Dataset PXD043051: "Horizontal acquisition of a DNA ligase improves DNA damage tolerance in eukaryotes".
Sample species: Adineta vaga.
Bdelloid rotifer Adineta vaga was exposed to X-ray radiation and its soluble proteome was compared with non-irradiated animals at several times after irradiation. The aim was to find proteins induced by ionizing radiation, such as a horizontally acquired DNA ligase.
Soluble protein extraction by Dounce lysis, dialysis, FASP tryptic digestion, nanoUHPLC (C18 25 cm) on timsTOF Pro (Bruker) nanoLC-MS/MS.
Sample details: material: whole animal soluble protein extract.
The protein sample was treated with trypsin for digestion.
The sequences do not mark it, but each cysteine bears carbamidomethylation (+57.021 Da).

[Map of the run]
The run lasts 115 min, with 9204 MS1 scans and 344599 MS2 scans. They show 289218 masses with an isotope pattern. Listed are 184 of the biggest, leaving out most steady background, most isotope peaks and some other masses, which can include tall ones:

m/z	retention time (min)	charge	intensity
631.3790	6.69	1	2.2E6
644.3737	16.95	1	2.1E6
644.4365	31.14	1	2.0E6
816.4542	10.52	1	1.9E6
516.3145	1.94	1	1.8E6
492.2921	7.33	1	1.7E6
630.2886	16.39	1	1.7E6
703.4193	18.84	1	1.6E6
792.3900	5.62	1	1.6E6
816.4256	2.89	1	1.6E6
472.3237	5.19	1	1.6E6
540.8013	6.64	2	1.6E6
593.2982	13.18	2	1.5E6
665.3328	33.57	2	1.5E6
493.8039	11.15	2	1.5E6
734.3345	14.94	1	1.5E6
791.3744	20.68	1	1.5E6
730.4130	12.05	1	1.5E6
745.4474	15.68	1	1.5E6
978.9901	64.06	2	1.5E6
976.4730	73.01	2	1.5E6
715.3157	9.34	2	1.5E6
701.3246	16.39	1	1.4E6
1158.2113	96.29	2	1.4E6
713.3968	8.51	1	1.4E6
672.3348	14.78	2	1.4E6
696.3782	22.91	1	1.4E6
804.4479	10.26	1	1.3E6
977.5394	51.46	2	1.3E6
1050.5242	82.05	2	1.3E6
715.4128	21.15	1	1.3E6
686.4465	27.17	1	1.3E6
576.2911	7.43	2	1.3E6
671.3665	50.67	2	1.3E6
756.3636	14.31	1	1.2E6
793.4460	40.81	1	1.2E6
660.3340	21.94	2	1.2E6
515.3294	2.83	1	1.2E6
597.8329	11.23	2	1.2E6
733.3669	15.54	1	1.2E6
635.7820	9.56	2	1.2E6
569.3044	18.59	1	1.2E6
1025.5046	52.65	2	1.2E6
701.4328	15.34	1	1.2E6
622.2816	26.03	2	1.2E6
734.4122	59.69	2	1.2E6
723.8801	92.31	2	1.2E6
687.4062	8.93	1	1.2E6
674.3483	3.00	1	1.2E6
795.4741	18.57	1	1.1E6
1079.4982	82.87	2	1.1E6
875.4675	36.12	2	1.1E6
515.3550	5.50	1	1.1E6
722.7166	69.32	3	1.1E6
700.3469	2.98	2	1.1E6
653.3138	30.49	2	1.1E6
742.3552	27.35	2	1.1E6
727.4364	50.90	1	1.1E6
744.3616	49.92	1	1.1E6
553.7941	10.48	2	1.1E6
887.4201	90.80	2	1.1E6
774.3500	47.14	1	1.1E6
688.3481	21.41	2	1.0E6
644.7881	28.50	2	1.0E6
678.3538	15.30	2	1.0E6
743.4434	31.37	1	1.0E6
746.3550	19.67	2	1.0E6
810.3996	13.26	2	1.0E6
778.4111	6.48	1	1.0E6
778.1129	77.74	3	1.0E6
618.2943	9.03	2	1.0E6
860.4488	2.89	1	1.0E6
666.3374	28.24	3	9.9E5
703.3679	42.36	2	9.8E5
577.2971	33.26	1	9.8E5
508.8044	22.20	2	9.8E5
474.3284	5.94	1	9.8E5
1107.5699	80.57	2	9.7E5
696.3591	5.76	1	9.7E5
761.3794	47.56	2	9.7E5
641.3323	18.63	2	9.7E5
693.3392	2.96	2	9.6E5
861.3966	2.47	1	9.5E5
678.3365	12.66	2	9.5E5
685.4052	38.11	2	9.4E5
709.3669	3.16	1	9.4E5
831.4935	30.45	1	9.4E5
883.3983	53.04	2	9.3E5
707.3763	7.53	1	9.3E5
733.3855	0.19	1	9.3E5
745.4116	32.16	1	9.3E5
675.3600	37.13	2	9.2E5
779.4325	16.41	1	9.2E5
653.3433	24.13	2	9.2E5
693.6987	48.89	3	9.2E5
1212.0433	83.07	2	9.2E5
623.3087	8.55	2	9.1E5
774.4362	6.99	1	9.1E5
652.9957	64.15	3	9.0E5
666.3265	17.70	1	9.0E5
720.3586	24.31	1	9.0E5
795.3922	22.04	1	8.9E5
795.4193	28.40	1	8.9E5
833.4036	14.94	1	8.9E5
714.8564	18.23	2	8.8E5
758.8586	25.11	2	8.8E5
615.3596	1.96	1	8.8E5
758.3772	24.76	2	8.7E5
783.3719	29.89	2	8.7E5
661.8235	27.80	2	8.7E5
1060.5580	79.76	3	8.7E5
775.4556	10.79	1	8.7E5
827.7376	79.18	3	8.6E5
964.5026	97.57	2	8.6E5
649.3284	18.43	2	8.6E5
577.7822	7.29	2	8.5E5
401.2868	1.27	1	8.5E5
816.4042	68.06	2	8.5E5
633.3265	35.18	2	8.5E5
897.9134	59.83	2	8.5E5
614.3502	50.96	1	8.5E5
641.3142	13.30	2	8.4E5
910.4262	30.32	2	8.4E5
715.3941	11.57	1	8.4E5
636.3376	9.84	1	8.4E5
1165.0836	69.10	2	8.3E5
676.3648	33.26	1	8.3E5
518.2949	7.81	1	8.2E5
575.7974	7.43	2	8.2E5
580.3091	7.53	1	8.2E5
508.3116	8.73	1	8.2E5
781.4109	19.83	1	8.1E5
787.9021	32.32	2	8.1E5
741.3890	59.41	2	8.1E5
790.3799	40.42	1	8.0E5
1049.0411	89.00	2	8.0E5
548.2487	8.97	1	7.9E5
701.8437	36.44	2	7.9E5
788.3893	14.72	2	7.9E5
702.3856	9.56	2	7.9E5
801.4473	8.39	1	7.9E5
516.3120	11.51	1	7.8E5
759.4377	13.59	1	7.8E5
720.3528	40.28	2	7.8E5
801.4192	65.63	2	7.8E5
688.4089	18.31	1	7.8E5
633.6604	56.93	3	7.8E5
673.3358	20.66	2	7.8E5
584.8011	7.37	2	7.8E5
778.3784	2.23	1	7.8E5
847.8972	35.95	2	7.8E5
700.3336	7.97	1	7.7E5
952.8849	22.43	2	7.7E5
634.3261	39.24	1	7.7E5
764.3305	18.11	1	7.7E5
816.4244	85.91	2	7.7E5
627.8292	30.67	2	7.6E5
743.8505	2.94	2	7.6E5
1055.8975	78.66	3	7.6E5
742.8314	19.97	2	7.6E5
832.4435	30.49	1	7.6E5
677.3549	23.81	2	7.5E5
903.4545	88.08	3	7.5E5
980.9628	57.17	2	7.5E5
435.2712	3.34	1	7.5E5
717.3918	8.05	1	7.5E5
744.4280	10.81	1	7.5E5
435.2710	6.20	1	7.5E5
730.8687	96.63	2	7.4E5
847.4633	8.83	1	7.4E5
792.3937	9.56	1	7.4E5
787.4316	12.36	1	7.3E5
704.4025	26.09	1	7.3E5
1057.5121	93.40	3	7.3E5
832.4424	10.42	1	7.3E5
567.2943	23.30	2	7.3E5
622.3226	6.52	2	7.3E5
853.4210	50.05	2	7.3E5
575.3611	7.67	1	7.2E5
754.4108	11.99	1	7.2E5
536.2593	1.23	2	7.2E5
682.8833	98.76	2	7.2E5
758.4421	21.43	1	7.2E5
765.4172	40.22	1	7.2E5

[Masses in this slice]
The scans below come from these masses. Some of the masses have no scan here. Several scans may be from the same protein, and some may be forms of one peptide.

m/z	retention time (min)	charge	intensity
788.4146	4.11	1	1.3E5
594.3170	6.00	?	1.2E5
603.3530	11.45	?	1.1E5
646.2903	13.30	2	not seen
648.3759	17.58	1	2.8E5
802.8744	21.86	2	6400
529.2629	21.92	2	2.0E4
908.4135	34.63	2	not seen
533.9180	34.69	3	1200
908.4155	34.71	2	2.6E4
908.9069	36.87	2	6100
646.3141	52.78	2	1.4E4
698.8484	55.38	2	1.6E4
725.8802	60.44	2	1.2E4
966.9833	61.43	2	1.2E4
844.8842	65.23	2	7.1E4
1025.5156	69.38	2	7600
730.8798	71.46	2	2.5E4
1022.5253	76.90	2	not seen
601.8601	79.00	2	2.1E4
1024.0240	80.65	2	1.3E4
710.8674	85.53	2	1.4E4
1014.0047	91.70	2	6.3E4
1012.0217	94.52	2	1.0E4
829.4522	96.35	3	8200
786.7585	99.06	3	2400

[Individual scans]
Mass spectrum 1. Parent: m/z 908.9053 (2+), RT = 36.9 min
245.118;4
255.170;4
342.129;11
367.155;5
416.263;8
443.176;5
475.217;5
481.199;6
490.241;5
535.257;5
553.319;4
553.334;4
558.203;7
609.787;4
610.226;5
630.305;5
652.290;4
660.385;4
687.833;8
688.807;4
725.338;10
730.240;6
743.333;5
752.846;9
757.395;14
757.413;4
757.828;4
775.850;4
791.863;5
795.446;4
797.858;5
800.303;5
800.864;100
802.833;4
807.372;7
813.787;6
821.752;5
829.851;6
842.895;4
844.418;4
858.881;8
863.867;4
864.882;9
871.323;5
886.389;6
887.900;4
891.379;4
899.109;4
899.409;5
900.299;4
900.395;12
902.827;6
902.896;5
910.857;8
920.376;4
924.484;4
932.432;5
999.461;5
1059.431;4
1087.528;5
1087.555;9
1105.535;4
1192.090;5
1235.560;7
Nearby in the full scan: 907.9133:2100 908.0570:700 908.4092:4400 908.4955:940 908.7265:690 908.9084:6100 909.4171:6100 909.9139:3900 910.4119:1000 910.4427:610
Interpreted peaks: y4 (416.263); y5 (553.319); y7 (795.446); y8 (924.484); y9 (1087.555); y11(2+) (630.305); y14(2+) (800.864); b4 (443.176); b5 (558.203); b7 (730.240); y13-18(2+) (743.333); y14-18(2+) (791.863); p-17(2+) (900.395); internal DPE (342.129)
Suggested sequence: TDPEN[+0.9840]GDYELEHGAIR
Confidence: 99%
Not ruled out: none close
From: Splicing factor YJU2 (EDS130_LOCUS35292, A0A815K3P7, Adineta ricciae)

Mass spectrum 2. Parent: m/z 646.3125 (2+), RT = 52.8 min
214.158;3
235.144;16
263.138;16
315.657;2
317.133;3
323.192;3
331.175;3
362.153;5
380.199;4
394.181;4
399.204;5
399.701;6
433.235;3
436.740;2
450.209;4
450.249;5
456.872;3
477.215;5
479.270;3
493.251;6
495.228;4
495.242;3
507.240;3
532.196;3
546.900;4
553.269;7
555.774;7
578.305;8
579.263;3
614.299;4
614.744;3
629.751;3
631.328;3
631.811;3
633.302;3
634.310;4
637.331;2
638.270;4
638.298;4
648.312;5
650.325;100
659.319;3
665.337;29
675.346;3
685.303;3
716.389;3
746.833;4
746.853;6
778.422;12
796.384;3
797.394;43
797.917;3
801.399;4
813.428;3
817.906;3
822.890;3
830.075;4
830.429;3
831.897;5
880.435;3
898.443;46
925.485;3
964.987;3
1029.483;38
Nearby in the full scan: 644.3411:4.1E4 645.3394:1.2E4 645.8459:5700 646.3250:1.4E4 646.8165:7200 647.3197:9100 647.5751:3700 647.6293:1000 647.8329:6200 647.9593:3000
Interpreted peaks: y5 (553.269); y6 (650.325); y7 (797.394); y7(2+) (399.204); y8 (898.443); y9 (1029.483); b2 (263.138); b3 (394.181); b4 (495.228); y6-17 (633.302); y8-18 (880.435); y10-18(2+) (555.774); b4-18 (477.215); a2 (235.144)
Suggested sequence: YVMTFPSAYGR
Confidence: 99%
Not ruled out: none close
From: PH domain-containing protein (BJG266_LOCUS3490, A0A813QNK2, Adineta steineri)

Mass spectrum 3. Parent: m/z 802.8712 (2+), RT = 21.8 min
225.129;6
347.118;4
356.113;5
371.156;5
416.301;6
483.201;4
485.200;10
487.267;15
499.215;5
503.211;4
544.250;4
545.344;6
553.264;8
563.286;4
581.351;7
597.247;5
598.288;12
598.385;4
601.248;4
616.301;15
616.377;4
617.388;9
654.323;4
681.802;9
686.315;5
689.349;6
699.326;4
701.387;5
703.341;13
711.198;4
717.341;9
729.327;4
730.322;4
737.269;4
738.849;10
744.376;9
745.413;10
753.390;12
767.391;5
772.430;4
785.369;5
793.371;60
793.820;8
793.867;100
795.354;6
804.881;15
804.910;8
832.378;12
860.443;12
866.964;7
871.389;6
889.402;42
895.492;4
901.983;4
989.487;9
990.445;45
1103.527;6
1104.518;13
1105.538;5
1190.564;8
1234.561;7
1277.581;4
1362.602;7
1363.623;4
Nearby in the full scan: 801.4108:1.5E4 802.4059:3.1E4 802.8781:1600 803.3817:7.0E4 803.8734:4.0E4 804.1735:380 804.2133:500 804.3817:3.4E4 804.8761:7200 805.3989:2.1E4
Interpreted peaks: y3 (416.301); y4 (545.344); y5 (616.377); y6 (745.413); y7 (860.443); y8 (989.487); y11 (1362.602); y11(2+) (681.802); b12(2+) (729.327); b5-18 (597.247); p-18(2+) (793.371); p-17(2+) (793.867)
Suggested sequence: QLEDEEDEAEIRK picked at isotope +1
Confidence: 75%
Not ruled out: QLEEDEDEAEIRK picked at isotope +1 (10%)
The order of two neighbouring residues is in doubt.
From: Splicing factor YJU2 (EDS130_LOCUS35292, A0A815K3P7, Adineta ricciae), if the peptide is right

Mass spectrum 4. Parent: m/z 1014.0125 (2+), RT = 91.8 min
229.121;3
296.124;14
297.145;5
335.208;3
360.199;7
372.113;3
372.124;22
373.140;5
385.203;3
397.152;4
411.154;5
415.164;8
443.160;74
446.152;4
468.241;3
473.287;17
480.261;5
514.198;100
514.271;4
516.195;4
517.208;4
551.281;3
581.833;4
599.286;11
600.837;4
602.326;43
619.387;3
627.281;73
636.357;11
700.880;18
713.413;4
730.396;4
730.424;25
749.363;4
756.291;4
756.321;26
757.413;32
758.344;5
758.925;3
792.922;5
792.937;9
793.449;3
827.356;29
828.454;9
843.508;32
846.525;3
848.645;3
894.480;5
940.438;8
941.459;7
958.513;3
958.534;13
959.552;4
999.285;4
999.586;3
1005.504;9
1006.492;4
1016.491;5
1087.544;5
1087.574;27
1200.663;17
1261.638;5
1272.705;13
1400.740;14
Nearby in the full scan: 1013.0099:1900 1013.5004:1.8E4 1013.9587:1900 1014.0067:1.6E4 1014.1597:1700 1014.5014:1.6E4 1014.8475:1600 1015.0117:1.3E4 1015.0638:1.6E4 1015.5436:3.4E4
Interpreted peaks: y3 (360.199); y4 (473.287); y5 (602.326); y6 (730.424); y7 (843.508); y8 (958.534); y9 (1087.574); y10 (1200.663); y10(2+) (600.837); y11(2+) (636.357); y12 (1400.740); y12(2+) (700.880); y13(2+) (757.413); y14(2+) (792.937); y15(2+) (828.454); b3 (372.124); b4 (443.160); b5 (514.198); b6 (627.281); b7 (756.321); b8 (827.356); b9 (940.438); a4 (415.164); a6 (599.286); p-17(2+) (1005.504); internal DI (229.121)
Suggested sequence: [-17.0265]-QEMAAIEALEDIKELNAR
Confidence: 99%
Not ruled out: none close
From: a variant or close relative of Splicing factor YJU2 (EDS130_LOCUS35292, A0A815K3P7, Adineta ricciae)

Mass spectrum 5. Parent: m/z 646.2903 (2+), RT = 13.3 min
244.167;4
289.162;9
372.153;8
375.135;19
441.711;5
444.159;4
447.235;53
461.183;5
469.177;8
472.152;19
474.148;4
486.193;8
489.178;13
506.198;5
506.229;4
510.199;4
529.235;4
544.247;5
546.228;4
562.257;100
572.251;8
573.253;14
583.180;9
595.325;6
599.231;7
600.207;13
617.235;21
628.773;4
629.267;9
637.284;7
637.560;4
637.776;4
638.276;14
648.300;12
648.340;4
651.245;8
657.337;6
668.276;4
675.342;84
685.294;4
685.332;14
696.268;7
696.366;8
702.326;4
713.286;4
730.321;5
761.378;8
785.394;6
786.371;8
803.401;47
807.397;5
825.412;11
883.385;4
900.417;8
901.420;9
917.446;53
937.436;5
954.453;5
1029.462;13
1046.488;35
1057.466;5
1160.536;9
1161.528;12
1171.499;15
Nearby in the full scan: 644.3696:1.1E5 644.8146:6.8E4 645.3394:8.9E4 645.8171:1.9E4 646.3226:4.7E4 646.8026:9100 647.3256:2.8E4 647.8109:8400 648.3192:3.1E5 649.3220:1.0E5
Interpreted peaks: y2 (289.162); y4 (447.235); y5 (562.257); y6 (675.342); y7 (803.401); y8 (917.446); y9 (1046.488); y10 (1160.536); b3 (375.135); b4 (489.178); b5 (617.235); b6 (730.321); y5-18 (544.247); y6-18 (657.337); y7-18 (785.394); y7-17 (786.371); y8-17 (900.417); y9-17 (1029.462); y10-17(2+) (572.251); b4-17 (472.152); b5-18 (599.231); b5-17 (600.207); a4 (461.183); a6 (702.326); p-18(2+) (637.284); p-17(2+) (637.776); internal ENQ (372.153); internal NENQ (486.193)
Suggested sequence: MNENQIDGTNR
Confidence: 99%
Not ruled out: none close
From: PH domain-containing protein (BJG266_LOCUS3490, A0A813QNK2, Adineta steineri)

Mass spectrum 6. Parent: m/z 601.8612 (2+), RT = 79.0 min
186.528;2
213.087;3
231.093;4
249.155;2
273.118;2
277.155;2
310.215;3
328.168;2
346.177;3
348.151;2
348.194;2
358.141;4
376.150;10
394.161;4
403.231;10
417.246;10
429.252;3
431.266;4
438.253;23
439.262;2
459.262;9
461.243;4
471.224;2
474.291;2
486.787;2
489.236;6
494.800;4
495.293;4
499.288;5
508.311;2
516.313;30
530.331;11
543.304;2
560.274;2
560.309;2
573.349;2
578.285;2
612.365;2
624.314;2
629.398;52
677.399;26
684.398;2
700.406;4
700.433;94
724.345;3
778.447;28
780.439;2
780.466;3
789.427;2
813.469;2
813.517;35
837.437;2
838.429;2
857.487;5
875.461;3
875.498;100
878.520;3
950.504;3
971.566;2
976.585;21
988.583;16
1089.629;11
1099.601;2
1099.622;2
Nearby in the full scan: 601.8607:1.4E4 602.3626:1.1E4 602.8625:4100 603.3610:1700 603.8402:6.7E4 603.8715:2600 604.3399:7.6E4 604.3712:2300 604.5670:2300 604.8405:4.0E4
Interpreted peaks: y3 (417.246); y4 (530.331); y5 (677.399); y6 (778.447); y7 (875.498); y7(2+) (438.253); y8 (988.583); y8(2+) (494.800); y9 (1089.629); y7-18 (857.487); y7-18(2+) (429.252); y8-17 (971.566); b3-18 (310.215); b5-18 (508.311); internal PTF-18 (328.168); internal PTF (346.177); internal LPTF (459.262)
Suggested sequence: ITLPTFILER
Confidence: 99%
Not ruled out: none close
From: PH domain-containing protein (BJG266_LOCUS3490, A0A813QNK2, Adineta steineri)

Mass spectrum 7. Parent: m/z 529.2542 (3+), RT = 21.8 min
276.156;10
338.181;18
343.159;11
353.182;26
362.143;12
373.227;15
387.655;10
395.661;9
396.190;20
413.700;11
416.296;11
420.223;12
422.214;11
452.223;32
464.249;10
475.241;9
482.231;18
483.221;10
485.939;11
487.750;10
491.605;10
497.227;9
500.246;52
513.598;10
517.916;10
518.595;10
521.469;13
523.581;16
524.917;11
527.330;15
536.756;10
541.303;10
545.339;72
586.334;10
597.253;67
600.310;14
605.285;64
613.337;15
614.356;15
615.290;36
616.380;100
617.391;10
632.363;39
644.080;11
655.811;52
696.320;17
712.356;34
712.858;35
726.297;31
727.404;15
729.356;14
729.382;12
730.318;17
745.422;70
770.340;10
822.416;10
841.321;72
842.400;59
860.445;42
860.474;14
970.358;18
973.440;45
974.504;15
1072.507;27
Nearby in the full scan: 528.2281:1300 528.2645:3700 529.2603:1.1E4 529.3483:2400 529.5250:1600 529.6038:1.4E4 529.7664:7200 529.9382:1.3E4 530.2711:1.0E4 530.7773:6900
Interpreted peaks: y3 (416.296); y4 (545.339); y5 (616.380); y6 (745.422); y7 (860.445); y12(2+) (729.356); b6 (726.297); b7 (841.321); b8 (970.358); y4-18 (527.330); y6-18 (727.404); y7-17(2+) (422.214); b3-18 (353.182); b5-18 (597.253); p-17(3+) (523.581)
Suggested sequence: QLEDEE[-18.0106]DEAEIRK
Confidence: 35%
Not ruled out: QLED[-18.0106]EEDEAEIRK (20%); QLEDE[-18.0106]EDEAEIRK (15%); QLE[-18.0106]DEEDEAEIRK (15%)
Same sequence; the site is what is uncertain.
From: Splicing factor YJU2 (EDS130_LOCUS35292, A0A815K3P7, Adineta ricciae)

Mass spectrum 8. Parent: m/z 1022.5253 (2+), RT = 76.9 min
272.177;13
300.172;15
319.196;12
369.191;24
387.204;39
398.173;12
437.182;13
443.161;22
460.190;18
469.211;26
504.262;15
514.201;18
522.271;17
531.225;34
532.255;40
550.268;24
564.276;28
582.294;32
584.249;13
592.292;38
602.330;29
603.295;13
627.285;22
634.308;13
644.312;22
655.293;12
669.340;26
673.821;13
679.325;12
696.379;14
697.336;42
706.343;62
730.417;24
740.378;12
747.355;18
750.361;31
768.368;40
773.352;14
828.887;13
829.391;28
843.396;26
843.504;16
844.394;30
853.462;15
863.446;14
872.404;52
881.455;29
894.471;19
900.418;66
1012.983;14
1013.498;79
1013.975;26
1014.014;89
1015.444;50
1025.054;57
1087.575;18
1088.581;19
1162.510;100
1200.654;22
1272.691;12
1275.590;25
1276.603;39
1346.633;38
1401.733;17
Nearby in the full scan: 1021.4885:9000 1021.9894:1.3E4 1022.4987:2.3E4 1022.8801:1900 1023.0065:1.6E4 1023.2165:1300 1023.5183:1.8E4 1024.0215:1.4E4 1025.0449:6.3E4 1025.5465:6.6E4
Compared with scan 4, the neutral mass is about 17.03 Da heavier. Recurring here: scan 4's y5, y6, y7, y9 and y10. Moved by the same mass: scan 4's b4 to 460.190, b5 to 531.225, b6 to 644.312, b7 to 773.352, b8 to 844.394.
Interpreted peaks: y5 (602.330); y6 (730.417); y7 (843.504); y9 (1087.575); y10 (1200.654); b4 (460.190); b5 (531.225); b6 (644.312); b7 (773.352); b8 (844.394); b4-17 (443.161); b5-17 (514.201); b6-17 (627.285); p-18(2+) (1013.498); p-17(2+) (1014.014); y9 iso1 (1088.581)
Suggested sequence: QEMAAIEALEDIKELNAR
Confidence: 99%
Not ruled out: none close
From: a variant or close relative of Splicing factor YJU2 (EDS130_LOCUS35292, A0A815K3P7, Adineta ricciae)

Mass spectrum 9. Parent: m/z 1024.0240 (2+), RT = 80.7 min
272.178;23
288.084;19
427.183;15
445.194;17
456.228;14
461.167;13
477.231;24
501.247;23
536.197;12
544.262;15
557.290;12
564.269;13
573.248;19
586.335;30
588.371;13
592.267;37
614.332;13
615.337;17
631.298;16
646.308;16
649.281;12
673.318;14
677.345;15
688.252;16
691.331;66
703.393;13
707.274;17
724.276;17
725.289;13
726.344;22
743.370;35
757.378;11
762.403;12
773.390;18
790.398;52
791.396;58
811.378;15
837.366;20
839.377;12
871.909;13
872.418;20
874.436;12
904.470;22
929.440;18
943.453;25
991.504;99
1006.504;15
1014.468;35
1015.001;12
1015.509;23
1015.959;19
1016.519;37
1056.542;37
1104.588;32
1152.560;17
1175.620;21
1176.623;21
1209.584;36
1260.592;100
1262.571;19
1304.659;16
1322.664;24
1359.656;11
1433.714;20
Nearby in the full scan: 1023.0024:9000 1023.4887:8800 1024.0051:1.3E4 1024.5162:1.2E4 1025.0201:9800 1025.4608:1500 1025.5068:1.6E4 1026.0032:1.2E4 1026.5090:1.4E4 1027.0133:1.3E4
Interpreted peaks: no assignments
Suggested sequence: no reliable match

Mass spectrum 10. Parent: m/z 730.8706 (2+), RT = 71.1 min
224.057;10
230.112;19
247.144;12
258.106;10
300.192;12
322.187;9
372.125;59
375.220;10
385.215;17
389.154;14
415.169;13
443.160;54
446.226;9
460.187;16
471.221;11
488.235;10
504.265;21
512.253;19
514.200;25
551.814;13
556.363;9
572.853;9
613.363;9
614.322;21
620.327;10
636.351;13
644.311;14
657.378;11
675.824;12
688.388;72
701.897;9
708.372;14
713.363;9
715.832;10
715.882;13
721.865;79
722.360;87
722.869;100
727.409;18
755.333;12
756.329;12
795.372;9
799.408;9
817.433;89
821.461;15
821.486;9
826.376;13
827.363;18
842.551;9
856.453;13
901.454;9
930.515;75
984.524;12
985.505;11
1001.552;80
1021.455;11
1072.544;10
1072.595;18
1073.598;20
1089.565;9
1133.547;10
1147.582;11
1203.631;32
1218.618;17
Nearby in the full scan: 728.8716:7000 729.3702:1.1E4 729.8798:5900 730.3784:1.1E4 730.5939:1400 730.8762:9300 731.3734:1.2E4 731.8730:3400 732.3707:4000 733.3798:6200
Compared with scan 8, this peptide measures about 583.31 Da lighter. The peaks in common include that scan's b4 and b6. Moved by the same mass: scan 8's y9 to 504.265 (y4 here).
Interpreted peaks: y3 (375.220); y4 (504.265); y6 (688.388); y7 (817.433); y8 (930.515); y9 (1001.552); y10 (1072.595); y11 (1203.631); b2 (258.106); b3 (389.154); b4 (460.187); b6 (644.311); y7-18 (799.408); y9-17 (984.524); b3-17 (372.125); b4-17 (443.160); b5-17 (514.200); b7-18 (755.333); b7-17 (756.329); b8-18 (826.376); b8-17 (827.363); a2 (230.112); p-18(2+) (721.865); p-17(2+) (722.360); y10 iso1 (1073.598)
Suggested sequence: QEMAAIEALEDIK
Confidence: 99%
Not ruled out: none close
From: Splicing factor YJU2 (EDS130_LOCUS35292, A0A815K3P7, Adineta ricciae)

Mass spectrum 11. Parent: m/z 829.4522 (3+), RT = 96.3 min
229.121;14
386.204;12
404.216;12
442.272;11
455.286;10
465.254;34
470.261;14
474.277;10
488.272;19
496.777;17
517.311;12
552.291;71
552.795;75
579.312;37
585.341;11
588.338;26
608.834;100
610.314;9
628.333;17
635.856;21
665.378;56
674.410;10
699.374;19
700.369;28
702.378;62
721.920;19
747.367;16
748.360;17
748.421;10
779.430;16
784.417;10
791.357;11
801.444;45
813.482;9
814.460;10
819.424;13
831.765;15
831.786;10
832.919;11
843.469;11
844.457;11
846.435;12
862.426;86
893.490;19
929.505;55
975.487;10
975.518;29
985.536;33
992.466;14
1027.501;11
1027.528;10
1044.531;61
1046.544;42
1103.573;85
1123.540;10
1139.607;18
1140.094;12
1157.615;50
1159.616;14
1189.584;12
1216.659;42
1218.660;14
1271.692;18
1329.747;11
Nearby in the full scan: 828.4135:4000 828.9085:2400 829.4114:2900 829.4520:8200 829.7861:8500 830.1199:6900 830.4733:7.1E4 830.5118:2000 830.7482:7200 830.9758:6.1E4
Interpreted peaks: y3 (404.216); y5 (588.338); y6 (702.378); y7 (801.444); y8 (929.505); y8(2+) (465.254); y9 (1044.531); y10 (1157.615); y10(2+) (579.312); y11(2+) (635.856); b4 (442.272); b6 (628.333); b7 (699.374); b8 (862.426); b9 (975.518); b10 (1103.573); b10(2+) (552.291); b11 (1216.659); b11(2+) (608.834); b12 (1329.747); b12(2+) (665.378); b13(2+) (721.920); b14(2+) (779.430); b15(2+) (843.469); b18(2+) (985.536); y3-18 (386.204); y7-17 (784.417); y9-17 (1027.501); y10-18 (1139.607); b6-18 (610.314); internal ID (229.121); internal LLID (455.286); internal LIDQ (470.261); b10(2+) iso1 (552.795)
Suggested sequence: KIAEADAYLQLLIDQVNALEQK
Confidence: 99%
Not ruled out: none close
From: PH domain-containing protein (BJG266_LOCUS3490, A0A813QNK2, Adineta steineri)

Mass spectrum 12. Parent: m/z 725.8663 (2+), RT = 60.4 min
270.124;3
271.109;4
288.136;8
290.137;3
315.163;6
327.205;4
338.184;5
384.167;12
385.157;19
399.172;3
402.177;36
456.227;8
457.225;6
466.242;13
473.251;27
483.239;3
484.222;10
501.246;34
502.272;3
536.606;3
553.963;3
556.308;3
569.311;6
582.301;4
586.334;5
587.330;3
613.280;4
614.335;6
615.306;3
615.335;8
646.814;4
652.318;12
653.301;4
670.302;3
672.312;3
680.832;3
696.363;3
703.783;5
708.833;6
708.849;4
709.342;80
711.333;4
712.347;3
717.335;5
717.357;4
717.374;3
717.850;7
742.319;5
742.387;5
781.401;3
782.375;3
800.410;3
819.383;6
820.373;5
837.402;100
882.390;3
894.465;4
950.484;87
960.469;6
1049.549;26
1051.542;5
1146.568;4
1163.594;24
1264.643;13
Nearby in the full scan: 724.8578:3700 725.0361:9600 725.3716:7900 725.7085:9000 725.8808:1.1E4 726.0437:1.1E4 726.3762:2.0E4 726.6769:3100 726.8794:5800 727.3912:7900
Interpreted peaks: y2 (338.184); y3 (466.242); y4 (652.318); y5 (709.342); y6 (837.402); y7 (950.484); y8 (1049.549); y9 (1163.594); y9(2+) (582.301); y10 (1264.643); b2 (288.136); b3 (402.177); b4 (501.246); b5 (614.335); b6 (742.387); y6-17 (820.373); y9-17 (1146.568); b2-18 (270.124); b3-18 (384.167); b4-18 (483.239); b4-17 (484.222); b7-18 (781.401); b7-17 (782.375); a4 (473.251); a5 (586.334); p-17(2+) (717.357); internal NVI (327.205)
Suggested sequence: WTNVIQGWQYR
Confidence: 99%
Not ruled out: none close
From: PH domain-containing protein (BJG266_LOCUS3490, A0A813QNK2, Adineta steineri)

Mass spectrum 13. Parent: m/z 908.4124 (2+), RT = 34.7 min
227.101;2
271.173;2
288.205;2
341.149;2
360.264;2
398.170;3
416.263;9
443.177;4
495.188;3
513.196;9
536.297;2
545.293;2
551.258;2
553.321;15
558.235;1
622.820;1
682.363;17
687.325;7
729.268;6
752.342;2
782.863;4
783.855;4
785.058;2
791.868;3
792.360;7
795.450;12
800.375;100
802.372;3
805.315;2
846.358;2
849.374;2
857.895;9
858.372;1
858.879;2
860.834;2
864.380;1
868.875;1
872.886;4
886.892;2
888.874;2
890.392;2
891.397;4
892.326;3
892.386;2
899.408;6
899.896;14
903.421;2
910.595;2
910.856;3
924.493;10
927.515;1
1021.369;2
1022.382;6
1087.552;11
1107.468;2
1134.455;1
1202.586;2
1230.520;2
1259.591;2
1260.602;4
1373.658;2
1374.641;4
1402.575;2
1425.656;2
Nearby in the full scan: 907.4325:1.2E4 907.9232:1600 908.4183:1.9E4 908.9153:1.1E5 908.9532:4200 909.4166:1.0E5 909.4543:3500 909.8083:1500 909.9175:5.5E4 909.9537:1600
Compared with scan 1, the neutral mass is about 0.99 Da lighter. The peaks in common include that scan's b4, y4, y5, y7, y8 and y9. Shifted by that mass, divided by the ion's charge: scan 1's b7 to 729.268, y14(2+) to 800.375.
Interpreted peaks: y2 (288.205); y4 (416.263); y5 (553.321); y6 (682.363); y7 (795.450); y8 (924.493); y9 (1087.552); y10 (1202.586); y11 (1259.591); y12 (1373.658); y12(2+) (687.325); y14(2+) (800.375); y15(2+) (857.895); b4 (443.177); b7 (729.268); b8 (892.326); b9 (1021.369); b10 (1134.455); y2-17 (271.173); y5-17 (536.297); y14-17(2+) (791.868); y15-17(2+) (849.374); p-18(2+) (899.408); p-17(2+) (899.896); internal PE (227.101); internal PEN (341.149); internal PENG (398.170); internal PENGD (513.196)
Suggested sequence: TDPENGDYELEHGAIR
Confidence: 99%
Not ruled out: none close
From: Splicing factor YJU2 (EDS130_LOCUS35292, A0A815K3P7, Adineta ricciae)

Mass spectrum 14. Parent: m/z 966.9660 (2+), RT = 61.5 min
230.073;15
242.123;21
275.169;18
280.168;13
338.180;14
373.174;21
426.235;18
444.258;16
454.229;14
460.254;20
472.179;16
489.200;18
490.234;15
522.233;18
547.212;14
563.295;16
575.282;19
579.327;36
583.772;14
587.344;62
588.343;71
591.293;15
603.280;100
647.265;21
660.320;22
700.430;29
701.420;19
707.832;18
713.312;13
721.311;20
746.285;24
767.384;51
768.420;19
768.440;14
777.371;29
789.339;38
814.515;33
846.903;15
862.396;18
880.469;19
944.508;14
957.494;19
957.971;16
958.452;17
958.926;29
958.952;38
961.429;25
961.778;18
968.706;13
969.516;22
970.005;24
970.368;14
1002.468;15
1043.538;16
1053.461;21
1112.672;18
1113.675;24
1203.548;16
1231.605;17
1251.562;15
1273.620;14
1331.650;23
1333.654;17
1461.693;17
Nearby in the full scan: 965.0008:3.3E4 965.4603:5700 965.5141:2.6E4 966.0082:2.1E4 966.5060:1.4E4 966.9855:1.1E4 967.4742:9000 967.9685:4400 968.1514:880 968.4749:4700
Interpreted peaks: y2 (338.180); y4 (579.327); y6 (767.384); y7 (880.469); y8 (1043.538); y10 (1273.620); y12 (1461.693); b3 (373.174); b5 (603.280); b7 (789.339); b9 (1053.461); b10(2+) (583.772); b4-18 (454.229); a5 (575.282); p-18(2+) (957.971); p-17(2+) (958.452); p-17(2+) iso1 (958.952)
Suggested sequence: KEDVMGETYLGMQIYR
Confidence: 99%
Not ruled out: none close
From: Splicing factor YJU2 (EDS130_LOCUS35292, A0A815K3P7, Adineta ricciae)

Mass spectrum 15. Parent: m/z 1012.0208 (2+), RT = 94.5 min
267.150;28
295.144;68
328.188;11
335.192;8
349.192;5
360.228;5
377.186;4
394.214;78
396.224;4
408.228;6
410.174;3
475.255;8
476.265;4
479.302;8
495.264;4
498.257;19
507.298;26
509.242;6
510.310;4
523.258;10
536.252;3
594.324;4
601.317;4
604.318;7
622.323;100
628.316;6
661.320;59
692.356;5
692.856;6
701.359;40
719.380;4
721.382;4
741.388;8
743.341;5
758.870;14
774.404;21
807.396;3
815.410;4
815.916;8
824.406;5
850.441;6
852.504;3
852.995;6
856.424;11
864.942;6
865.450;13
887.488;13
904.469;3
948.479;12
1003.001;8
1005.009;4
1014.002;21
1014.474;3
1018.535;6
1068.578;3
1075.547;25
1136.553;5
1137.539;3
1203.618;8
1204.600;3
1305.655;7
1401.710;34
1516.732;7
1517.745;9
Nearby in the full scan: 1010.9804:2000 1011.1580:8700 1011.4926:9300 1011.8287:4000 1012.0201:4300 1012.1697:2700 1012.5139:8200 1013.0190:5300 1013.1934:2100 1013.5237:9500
Interpreted peaks: y3 (335.192); y4 (498.257); y5 (661.320); y6 (774.404); y7 (887.488); y8 (1018.535); y9 (1075.547); y10 (1203.618); y12 (1401.710); y12(2+) (701.359); y13 (1516.732); y13(2+) (758.870); y14(2+) (815.410); y15(2+) (864.942); b2 (295.144); b3 (394.214); b4 (507.298); b5 (622.323); b6 (719.380); b8 (948.479); b10 (1136.553); y12-18(2+) (692.356); y12-17(2+) (692.856); y15-17(2+) (856.424); b5-18 (604.318); a2 (267.150); a4 (479.302); p-18(2+) (1003.001); internal VLD (328.188); internal FVL (360.228); internal FVLD (475.255); internal PTQGML (628.316); y15(2+) iso1 (865.450); y13 iso1 (1517.745)
Suggested sequence: FFVLDPTQGMLIYYTSK
Confidence: 99%
Not ruled out: none close
From: PH domain-containing protein (BJG266_LOCUS3490, A0A813QNK2, Adineta steineri)

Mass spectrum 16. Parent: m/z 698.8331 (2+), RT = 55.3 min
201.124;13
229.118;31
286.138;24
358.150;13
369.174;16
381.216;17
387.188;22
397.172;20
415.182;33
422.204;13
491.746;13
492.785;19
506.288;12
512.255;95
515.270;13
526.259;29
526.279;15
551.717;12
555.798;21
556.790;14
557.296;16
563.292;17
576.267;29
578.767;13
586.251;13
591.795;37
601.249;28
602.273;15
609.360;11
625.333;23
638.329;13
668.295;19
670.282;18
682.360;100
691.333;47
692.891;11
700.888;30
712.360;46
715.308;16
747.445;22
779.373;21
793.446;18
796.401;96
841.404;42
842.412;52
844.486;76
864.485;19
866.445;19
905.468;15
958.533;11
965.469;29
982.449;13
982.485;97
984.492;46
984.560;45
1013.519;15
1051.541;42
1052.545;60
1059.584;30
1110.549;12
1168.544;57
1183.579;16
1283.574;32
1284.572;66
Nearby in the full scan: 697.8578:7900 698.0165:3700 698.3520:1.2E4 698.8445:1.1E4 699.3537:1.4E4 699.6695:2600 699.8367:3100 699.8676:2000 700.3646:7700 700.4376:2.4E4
Interpreted peaks: y3 (381.216); y4 (512.255); y5 (625.333); y6 (682.360); y7 (796.401); y8 (982.485); y8(2+) (491.746); y10 (1168.544); y11 (1283.574); b2 (229.118); b3 (286.138); b4 (415.182); b6 (715.308); y7-17 (779.373); y8-17 (965.469); y10-17(2+) (576.267); b4-18 (397.172); a2 (201.124); a4 (387.188); internal WNG (358.150)
Suggested sequence: IDGEWNGIMYAK
Confidence: 99%
Not ruled out: none close
From: PH domain-containing protein (BJG266_LOCUS3490, A0A813QNK2, Adineta steineri)

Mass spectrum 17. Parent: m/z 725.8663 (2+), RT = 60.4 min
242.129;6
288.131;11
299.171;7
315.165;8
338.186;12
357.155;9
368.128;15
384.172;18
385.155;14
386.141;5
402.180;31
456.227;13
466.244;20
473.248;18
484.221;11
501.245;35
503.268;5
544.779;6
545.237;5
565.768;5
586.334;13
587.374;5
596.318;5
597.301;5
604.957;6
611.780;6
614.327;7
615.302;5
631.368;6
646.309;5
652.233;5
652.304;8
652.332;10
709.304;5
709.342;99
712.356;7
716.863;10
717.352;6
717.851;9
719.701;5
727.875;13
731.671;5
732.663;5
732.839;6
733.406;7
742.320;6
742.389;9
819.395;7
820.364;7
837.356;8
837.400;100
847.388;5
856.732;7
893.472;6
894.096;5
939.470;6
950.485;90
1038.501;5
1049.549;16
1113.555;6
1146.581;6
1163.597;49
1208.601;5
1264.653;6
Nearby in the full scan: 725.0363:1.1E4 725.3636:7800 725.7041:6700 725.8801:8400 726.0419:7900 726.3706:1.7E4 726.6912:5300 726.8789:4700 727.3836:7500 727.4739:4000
The same precursor as scan 12 and at about the same time. Shared peaks include scan 12's y3, y4, y5, y6, y7, y8, y9 and y10.
Interpreted peaks: y2 (338.186); y3 (466.244); y4 (652.332); y5 (709.342); y6 (837.400); y7 (950.485); y8 (1049.549); y9 (1163.597); y10 (1264.653); b2 (288.131); b3 (402.180); b4 (501.245); b5 (614.327); b6 (742.389); b9 (1113.555); y6-17 (820.364); y9-17 (1146.581); b3-18 (384.172); b3-17 (385.155); b4-17 (484.221); b5-18 (596.318); b5-17 (597.301); a4 (473.248); a5 (586.334); p-18(2+) (716.863); p-17(2+) (717.352); internal IQG (299.171); internal TNV (315.165); p-17(2+) iso1 (717.851)
Suggested sequence: WTNVIQGWQYR
Confidence: 99%
Not ruled out: none close
From: PH domain-containing protein (BJG266_LOCUS3490, A0A813QNK2, Adineta steineri)

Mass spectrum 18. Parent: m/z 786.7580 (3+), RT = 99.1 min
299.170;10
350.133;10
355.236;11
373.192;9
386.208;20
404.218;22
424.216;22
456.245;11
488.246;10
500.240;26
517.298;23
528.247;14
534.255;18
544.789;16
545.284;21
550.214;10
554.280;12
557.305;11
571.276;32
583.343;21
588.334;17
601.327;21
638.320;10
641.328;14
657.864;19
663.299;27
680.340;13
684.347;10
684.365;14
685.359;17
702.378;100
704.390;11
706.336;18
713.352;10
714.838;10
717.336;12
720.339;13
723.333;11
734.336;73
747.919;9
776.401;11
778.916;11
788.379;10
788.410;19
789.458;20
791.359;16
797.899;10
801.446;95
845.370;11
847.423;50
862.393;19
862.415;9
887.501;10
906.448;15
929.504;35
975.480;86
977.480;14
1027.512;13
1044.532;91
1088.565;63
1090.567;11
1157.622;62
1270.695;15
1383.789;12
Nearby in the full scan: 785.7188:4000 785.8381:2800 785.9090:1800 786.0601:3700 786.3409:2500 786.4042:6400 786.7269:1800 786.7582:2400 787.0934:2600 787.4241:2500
Compared with scan 11, this peptide measures about 128.08 Da lighter. Shared peaks include that scan's y3, y5, y6, y7, y8, y9 and y10. Shifted by that mass: scan 11's b6 to 500.240 (b5 here), b8 to 734.336 (b7 here), b9 to 847.423 (b8 here), b10 to 975.480 (b9 here), b11 to 1088.565 (b10 here).
Interpreted peaks: y3 (404.218); y4 (517.298); y5 (588.334); y6 (702.378); y7 (801.446); y8 (929.504); y9 (1044.532); y10 (1157.622); y11 (1270.695); y12 (1383.789); b5 (500.240); b6 (571.276); b7 (734.336); b8 (847.423); b9 (975.480); b10 (1088.565); y3-18 (386.208); y6-18 (684.365); y6-17 (685.359); y8-18(2+) (456.245); y9-17 (1027.512); y13-17(2+) (747.919); internal NAL (299.170); internal DAY (350.133); internal LQL (355.236)
Suggested sequence: IAEADAYLQLLIDQVNALEQK
Confidence: 99%
Not ruled out: none close
From: PH domain-containing protein (BJG266_LOCUS3490, A0A813QNK2, Adineta steineri)

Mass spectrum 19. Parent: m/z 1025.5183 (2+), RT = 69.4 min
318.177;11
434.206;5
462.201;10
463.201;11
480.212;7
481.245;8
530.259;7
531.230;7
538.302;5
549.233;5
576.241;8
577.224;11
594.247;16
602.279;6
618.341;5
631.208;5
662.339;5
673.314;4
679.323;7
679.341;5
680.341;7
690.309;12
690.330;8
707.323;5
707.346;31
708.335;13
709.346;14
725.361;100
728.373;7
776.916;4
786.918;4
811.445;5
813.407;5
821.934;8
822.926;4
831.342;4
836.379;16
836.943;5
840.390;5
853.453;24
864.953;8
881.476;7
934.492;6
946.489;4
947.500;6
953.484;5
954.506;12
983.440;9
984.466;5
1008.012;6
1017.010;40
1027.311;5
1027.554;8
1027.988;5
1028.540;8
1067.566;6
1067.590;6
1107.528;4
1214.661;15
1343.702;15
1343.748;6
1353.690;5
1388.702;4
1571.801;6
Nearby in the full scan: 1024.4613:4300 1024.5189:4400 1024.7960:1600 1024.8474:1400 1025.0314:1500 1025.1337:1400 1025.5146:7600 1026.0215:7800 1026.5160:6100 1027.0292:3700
Interpreted peaks: y3 (318.177); y4 (481.245); y6 (725.361); y7 (853.453); y8 (954.506); y9 (1067.590); y10 (1214.661); y11 (1343.702); y15(2+) (864.953); y16(2+) (946.489); b5 (480.212); b6 (594.247); b7 (707.346); b8 (836.379); b9 (983.440); y6-17 (708.335); y13-18(2+) (776.916); b5-18 (462.201); b6-18 (576.241); b6-17 (577.224); b7-17 (690.309); a7 (679.341); p-17(2+) (1017.010)
Suggested sequence: TGYSANIEFLTKPFYNGK
Confidence: 99%
Not ruled out: none close
From: PH domain-containing protein (BJG266_LOCUS3490, A0A813QNK2, Adineta steineri)

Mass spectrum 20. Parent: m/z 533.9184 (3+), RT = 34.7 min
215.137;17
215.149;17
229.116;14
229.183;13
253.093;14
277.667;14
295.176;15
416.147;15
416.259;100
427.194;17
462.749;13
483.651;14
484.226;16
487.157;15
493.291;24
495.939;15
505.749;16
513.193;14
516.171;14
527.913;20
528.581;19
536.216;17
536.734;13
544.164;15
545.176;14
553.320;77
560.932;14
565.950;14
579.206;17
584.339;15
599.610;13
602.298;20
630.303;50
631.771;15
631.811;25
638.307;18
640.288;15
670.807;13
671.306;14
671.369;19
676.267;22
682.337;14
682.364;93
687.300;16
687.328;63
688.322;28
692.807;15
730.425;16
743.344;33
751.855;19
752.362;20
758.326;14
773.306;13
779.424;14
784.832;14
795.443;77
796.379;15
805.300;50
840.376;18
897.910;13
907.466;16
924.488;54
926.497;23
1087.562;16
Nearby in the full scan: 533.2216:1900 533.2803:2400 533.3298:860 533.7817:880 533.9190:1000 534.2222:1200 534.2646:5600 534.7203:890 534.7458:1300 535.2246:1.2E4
Against scan 13, the neutral mass is about 216.08 Da lighter. The two peak together, so the shorter may have broken off the longer in the ion source. Shared peaks include that scan's y4, y5, y6, y7, y8, y9 and y12(2+). Shifted by that mass: scan 13's b7 to 513.193 (b5 here), b9 to 805.300 (b7 here).
Interpreted peaks: y4 (416.259); y5 (553.320); y6 (682.364); y7 (795.443); y8 (924.488); y8(2+) (462.749); y9 (1087.562); y11(2+) (630.303); y12(2+) (687.328); y13(2+) (751.855); b5 (513.193); b6 (676.267); b7 (805.300); y8-17 (907.466); y13-17(2+) (743.344); p-18(3+) (527.913); y13(2+) iso1 (752.362)
Suggested sequence: PENGDYELEHGAIR
Confidence: 99%
Not ruled out: none close
From: Splicing factor YJU2 (EDS130_LOCUS35292, A0A815K3P7, Adineta ricciae)

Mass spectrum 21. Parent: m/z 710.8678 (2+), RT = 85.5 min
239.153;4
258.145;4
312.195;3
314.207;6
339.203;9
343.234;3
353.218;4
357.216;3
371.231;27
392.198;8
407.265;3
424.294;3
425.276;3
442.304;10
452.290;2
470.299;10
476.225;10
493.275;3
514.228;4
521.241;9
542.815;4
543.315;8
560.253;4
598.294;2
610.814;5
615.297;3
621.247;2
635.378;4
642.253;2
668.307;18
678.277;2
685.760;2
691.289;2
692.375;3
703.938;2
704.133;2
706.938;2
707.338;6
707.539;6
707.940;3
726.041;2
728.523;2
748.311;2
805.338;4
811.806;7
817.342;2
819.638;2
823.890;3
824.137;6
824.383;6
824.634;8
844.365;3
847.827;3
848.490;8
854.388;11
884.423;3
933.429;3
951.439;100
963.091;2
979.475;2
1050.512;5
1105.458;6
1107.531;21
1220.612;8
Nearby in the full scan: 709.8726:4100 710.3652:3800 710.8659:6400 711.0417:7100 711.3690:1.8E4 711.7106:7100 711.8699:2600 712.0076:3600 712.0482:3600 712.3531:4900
Interpreted peaks: y4 (392.198); y5 (521.241); y6 (668.307); y7 (854.388); y8 (951.439); y8(2+) (476.225); y9 (1050.512); y10 (1107.531); y11 (1220.612); y11(2+) (610.814); b3 (314.207); b4 (371.231); b5 (470.299); y8-18 (933.429); b4-18 (353.218); b5-18 (452.290); a4 (343.234); a5 (442.304); internal PWFE (560.253); internal PWFEM (691.289); internal PWFEMG (748.311)
Suggested sequence: SILGVPWFEMGGK
Confidence: 99%
Not ruled out: none close
From: PH domain-containing protein (BJG266_LOCUS3490, A0A813QNK2, Adineta steineri)

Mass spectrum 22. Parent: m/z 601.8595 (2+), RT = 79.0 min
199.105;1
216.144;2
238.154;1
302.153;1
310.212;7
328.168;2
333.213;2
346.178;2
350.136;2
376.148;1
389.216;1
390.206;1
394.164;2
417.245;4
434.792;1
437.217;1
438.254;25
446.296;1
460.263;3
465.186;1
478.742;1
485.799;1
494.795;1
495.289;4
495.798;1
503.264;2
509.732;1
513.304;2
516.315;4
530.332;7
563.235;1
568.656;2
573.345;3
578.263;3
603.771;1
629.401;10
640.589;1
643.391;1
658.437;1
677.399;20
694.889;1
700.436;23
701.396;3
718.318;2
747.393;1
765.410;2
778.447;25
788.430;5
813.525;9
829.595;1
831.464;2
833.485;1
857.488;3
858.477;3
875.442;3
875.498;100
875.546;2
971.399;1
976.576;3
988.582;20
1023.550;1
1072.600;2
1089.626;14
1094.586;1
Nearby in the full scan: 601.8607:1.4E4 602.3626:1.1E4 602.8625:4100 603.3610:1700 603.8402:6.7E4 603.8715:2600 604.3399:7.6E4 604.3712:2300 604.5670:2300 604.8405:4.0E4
Same precursor as scan 6 and at about the same time. Shared peaks include scan 6's y4, y5, y6, y7, y7(2+), y8, y8(2+) and y9.
Interpreted peaks: y3 (417.245); y4 (530.332); y5 (677.399); y6 (778.447); y7 (875.498); y7(2+) (438.254); y8 (988.582); y8(2+) (494.795); y9 (1089.626); y4-17 (513.304); y7-18 (857.488); y7-17 (858.477); y9-17 (1072.600); b3-18 (310.212); internal PTF-18 (328.168); internal PTF (346.178)
Suggested sequence: ITLPTFILER
Confidence: 99%
Not ruled out: none close
From: PH domain-containing protein (BJG266_LOCUS3490, A0A813QNK2, Adineta steineri)

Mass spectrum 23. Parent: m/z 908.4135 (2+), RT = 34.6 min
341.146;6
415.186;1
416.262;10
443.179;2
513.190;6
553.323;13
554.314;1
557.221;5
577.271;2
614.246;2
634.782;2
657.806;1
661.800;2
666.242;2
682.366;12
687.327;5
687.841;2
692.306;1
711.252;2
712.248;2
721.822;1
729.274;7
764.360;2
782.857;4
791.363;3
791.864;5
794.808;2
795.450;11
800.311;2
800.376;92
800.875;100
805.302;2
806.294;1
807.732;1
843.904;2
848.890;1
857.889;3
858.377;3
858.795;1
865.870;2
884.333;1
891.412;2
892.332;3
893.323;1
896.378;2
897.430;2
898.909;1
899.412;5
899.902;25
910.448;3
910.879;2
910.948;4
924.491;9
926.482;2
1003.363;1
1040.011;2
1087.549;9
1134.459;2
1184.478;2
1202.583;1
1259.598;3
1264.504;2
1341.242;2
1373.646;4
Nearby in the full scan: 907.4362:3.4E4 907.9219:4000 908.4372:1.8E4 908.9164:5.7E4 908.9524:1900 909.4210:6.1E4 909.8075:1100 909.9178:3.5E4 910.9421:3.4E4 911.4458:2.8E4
The same precursor as scan 13 and at about the same time. Shared peaks include that scan's y8, y9, y10, y11, y12, y12(2+), y14(2+) and y15(2+).
Interpreted peaks: y4 (416.262); y5 (553.323); y6 (682.366); y7 (795.450); y8 (924.491); y9 (1087.549); y10 (1202.583); y11 (1259.598); y12 (1373.646); y12(2+) (687.327); y14(2+) (800.376); y15(2+) (857.889); b4 (443.179); b5 (557.221); b6 (614.246); b7 (729.274); b8 (892.332); b10 (1134.459); y14-18(2+) (791.363); y14-17(2+) (791.864); y15-18(2+) (848.890); b7-18 (711.252); b7-17 (712.248); b9-18 (1003.363); a4 (415.186); p-18(2+) (899.412); p-17(2+) (899.902); internal PEN (341.146); y14(2+) iso1 (800.875)
Suggested sequence: TDPENGDYELEHGAIR
Confidence: 99%
Not ruled out: none close
From: Splicing factor YJU2 (EDS130_LOCUS35292, A0A815K3P7, Adineta ricciae)

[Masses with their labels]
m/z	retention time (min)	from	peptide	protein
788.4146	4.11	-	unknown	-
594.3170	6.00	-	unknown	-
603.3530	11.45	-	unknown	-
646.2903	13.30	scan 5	MNENQIDGTNR	PH domain-containing protein (A0A813QNK2)
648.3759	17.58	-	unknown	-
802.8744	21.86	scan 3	QLEDEEDEAEIRK picked at isotope +1 (uncertain)	Splicing factor YJU2 (A0A815K3P7), if the peptide is right
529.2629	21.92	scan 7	QLEDEE[-18.0106]DEAEIRK (site uncertain)	Splicing factor YJU2 (A0A815K3P7)
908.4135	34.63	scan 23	TDPENGDYELEHGAIR	Splicing factor YJU2 (A0A815K3P7)
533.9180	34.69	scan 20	PENGDYELEHGAIR	Splicing factor YJU2 (A0A815K3P7)
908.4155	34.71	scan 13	TDPENGDYELEHGAIR	Splicing factor YJU2 (A0A815K3P7)
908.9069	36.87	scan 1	TDPEN[+0.9840]GDYELEHGAIR	Splicing factor YJU2 (A0A815K3P7)
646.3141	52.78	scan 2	YVMTFPSAYGR	PH domain-containing protein (A0A813QNK2)
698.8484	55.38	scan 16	IDGEWNGIMYAK	PH domain-containing protein (A0A813QNK2)
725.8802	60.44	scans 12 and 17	WTNVIQGWQYR	PH domain-containing protein (A0A813QNK2)
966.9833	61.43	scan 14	KEDVMGETYLGMQIYR	Splicing factor YJU2 (A0A815K3P7)
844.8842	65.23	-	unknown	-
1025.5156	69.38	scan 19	TGYSANIEFLTKPFYNGK	PH domain-containing protein (A0A813QNK2)
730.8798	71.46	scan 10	QEMAAIEALEDIK	Splicing factor YJU2 (A0A815K3P7)
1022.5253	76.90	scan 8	QEMAAIEALEDIKELNAR	a variant or close relative of Splicing factor YJU2 (A0A815K3P7)
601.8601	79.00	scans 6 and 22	ITLPTFILER	PH domain-containing protein (A0A813QNK2)
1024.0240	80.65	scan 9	unknown	-
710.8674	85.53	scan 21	SILGVPWFEMGGK	PH domain-containing protein (A0A813QNK2)
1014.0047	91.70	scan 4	[-17.0265]-QEMAAIEALEDIKELNAR	a variant or close relative of Splicing factor YJU2 (A0A815K3P7)
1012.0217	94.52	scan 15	FFVLDPTQGMLIYYTSK	PH domain-containing protein (A0A813QNK2)
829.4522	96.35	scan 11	KIAEADAYLQLLIDQVNALEQK	PH domain-containing protein (A0A813QNK2)
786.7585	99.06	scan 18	IAEADAYLQLLIDQVNALEQK	PH domain-containing protein (A0A813QNK2)

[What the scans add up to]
- Scans 1, 4, 7, 8, 10, 13, 14, 20 and 23: 6 peptides of Splicing factor YJU2 (EDS130_LOCUS35292, A0A815K3P7, Adineta ricciae) or of its close relatives. Scan 3 may belong here too.
- Scans 2, 5, 6, 11, 12, 15, 16, 17, 18, 19, 21 and 22: 10 peptides of PH domain-containing protein (BJG266_LOCUS3490, A0A813QNK2, Adineta steineri). These scans cover residues 10-37, 117-138, 324-334, 381-390, 542-565, 573-590 and 609-620 of its 725 residues.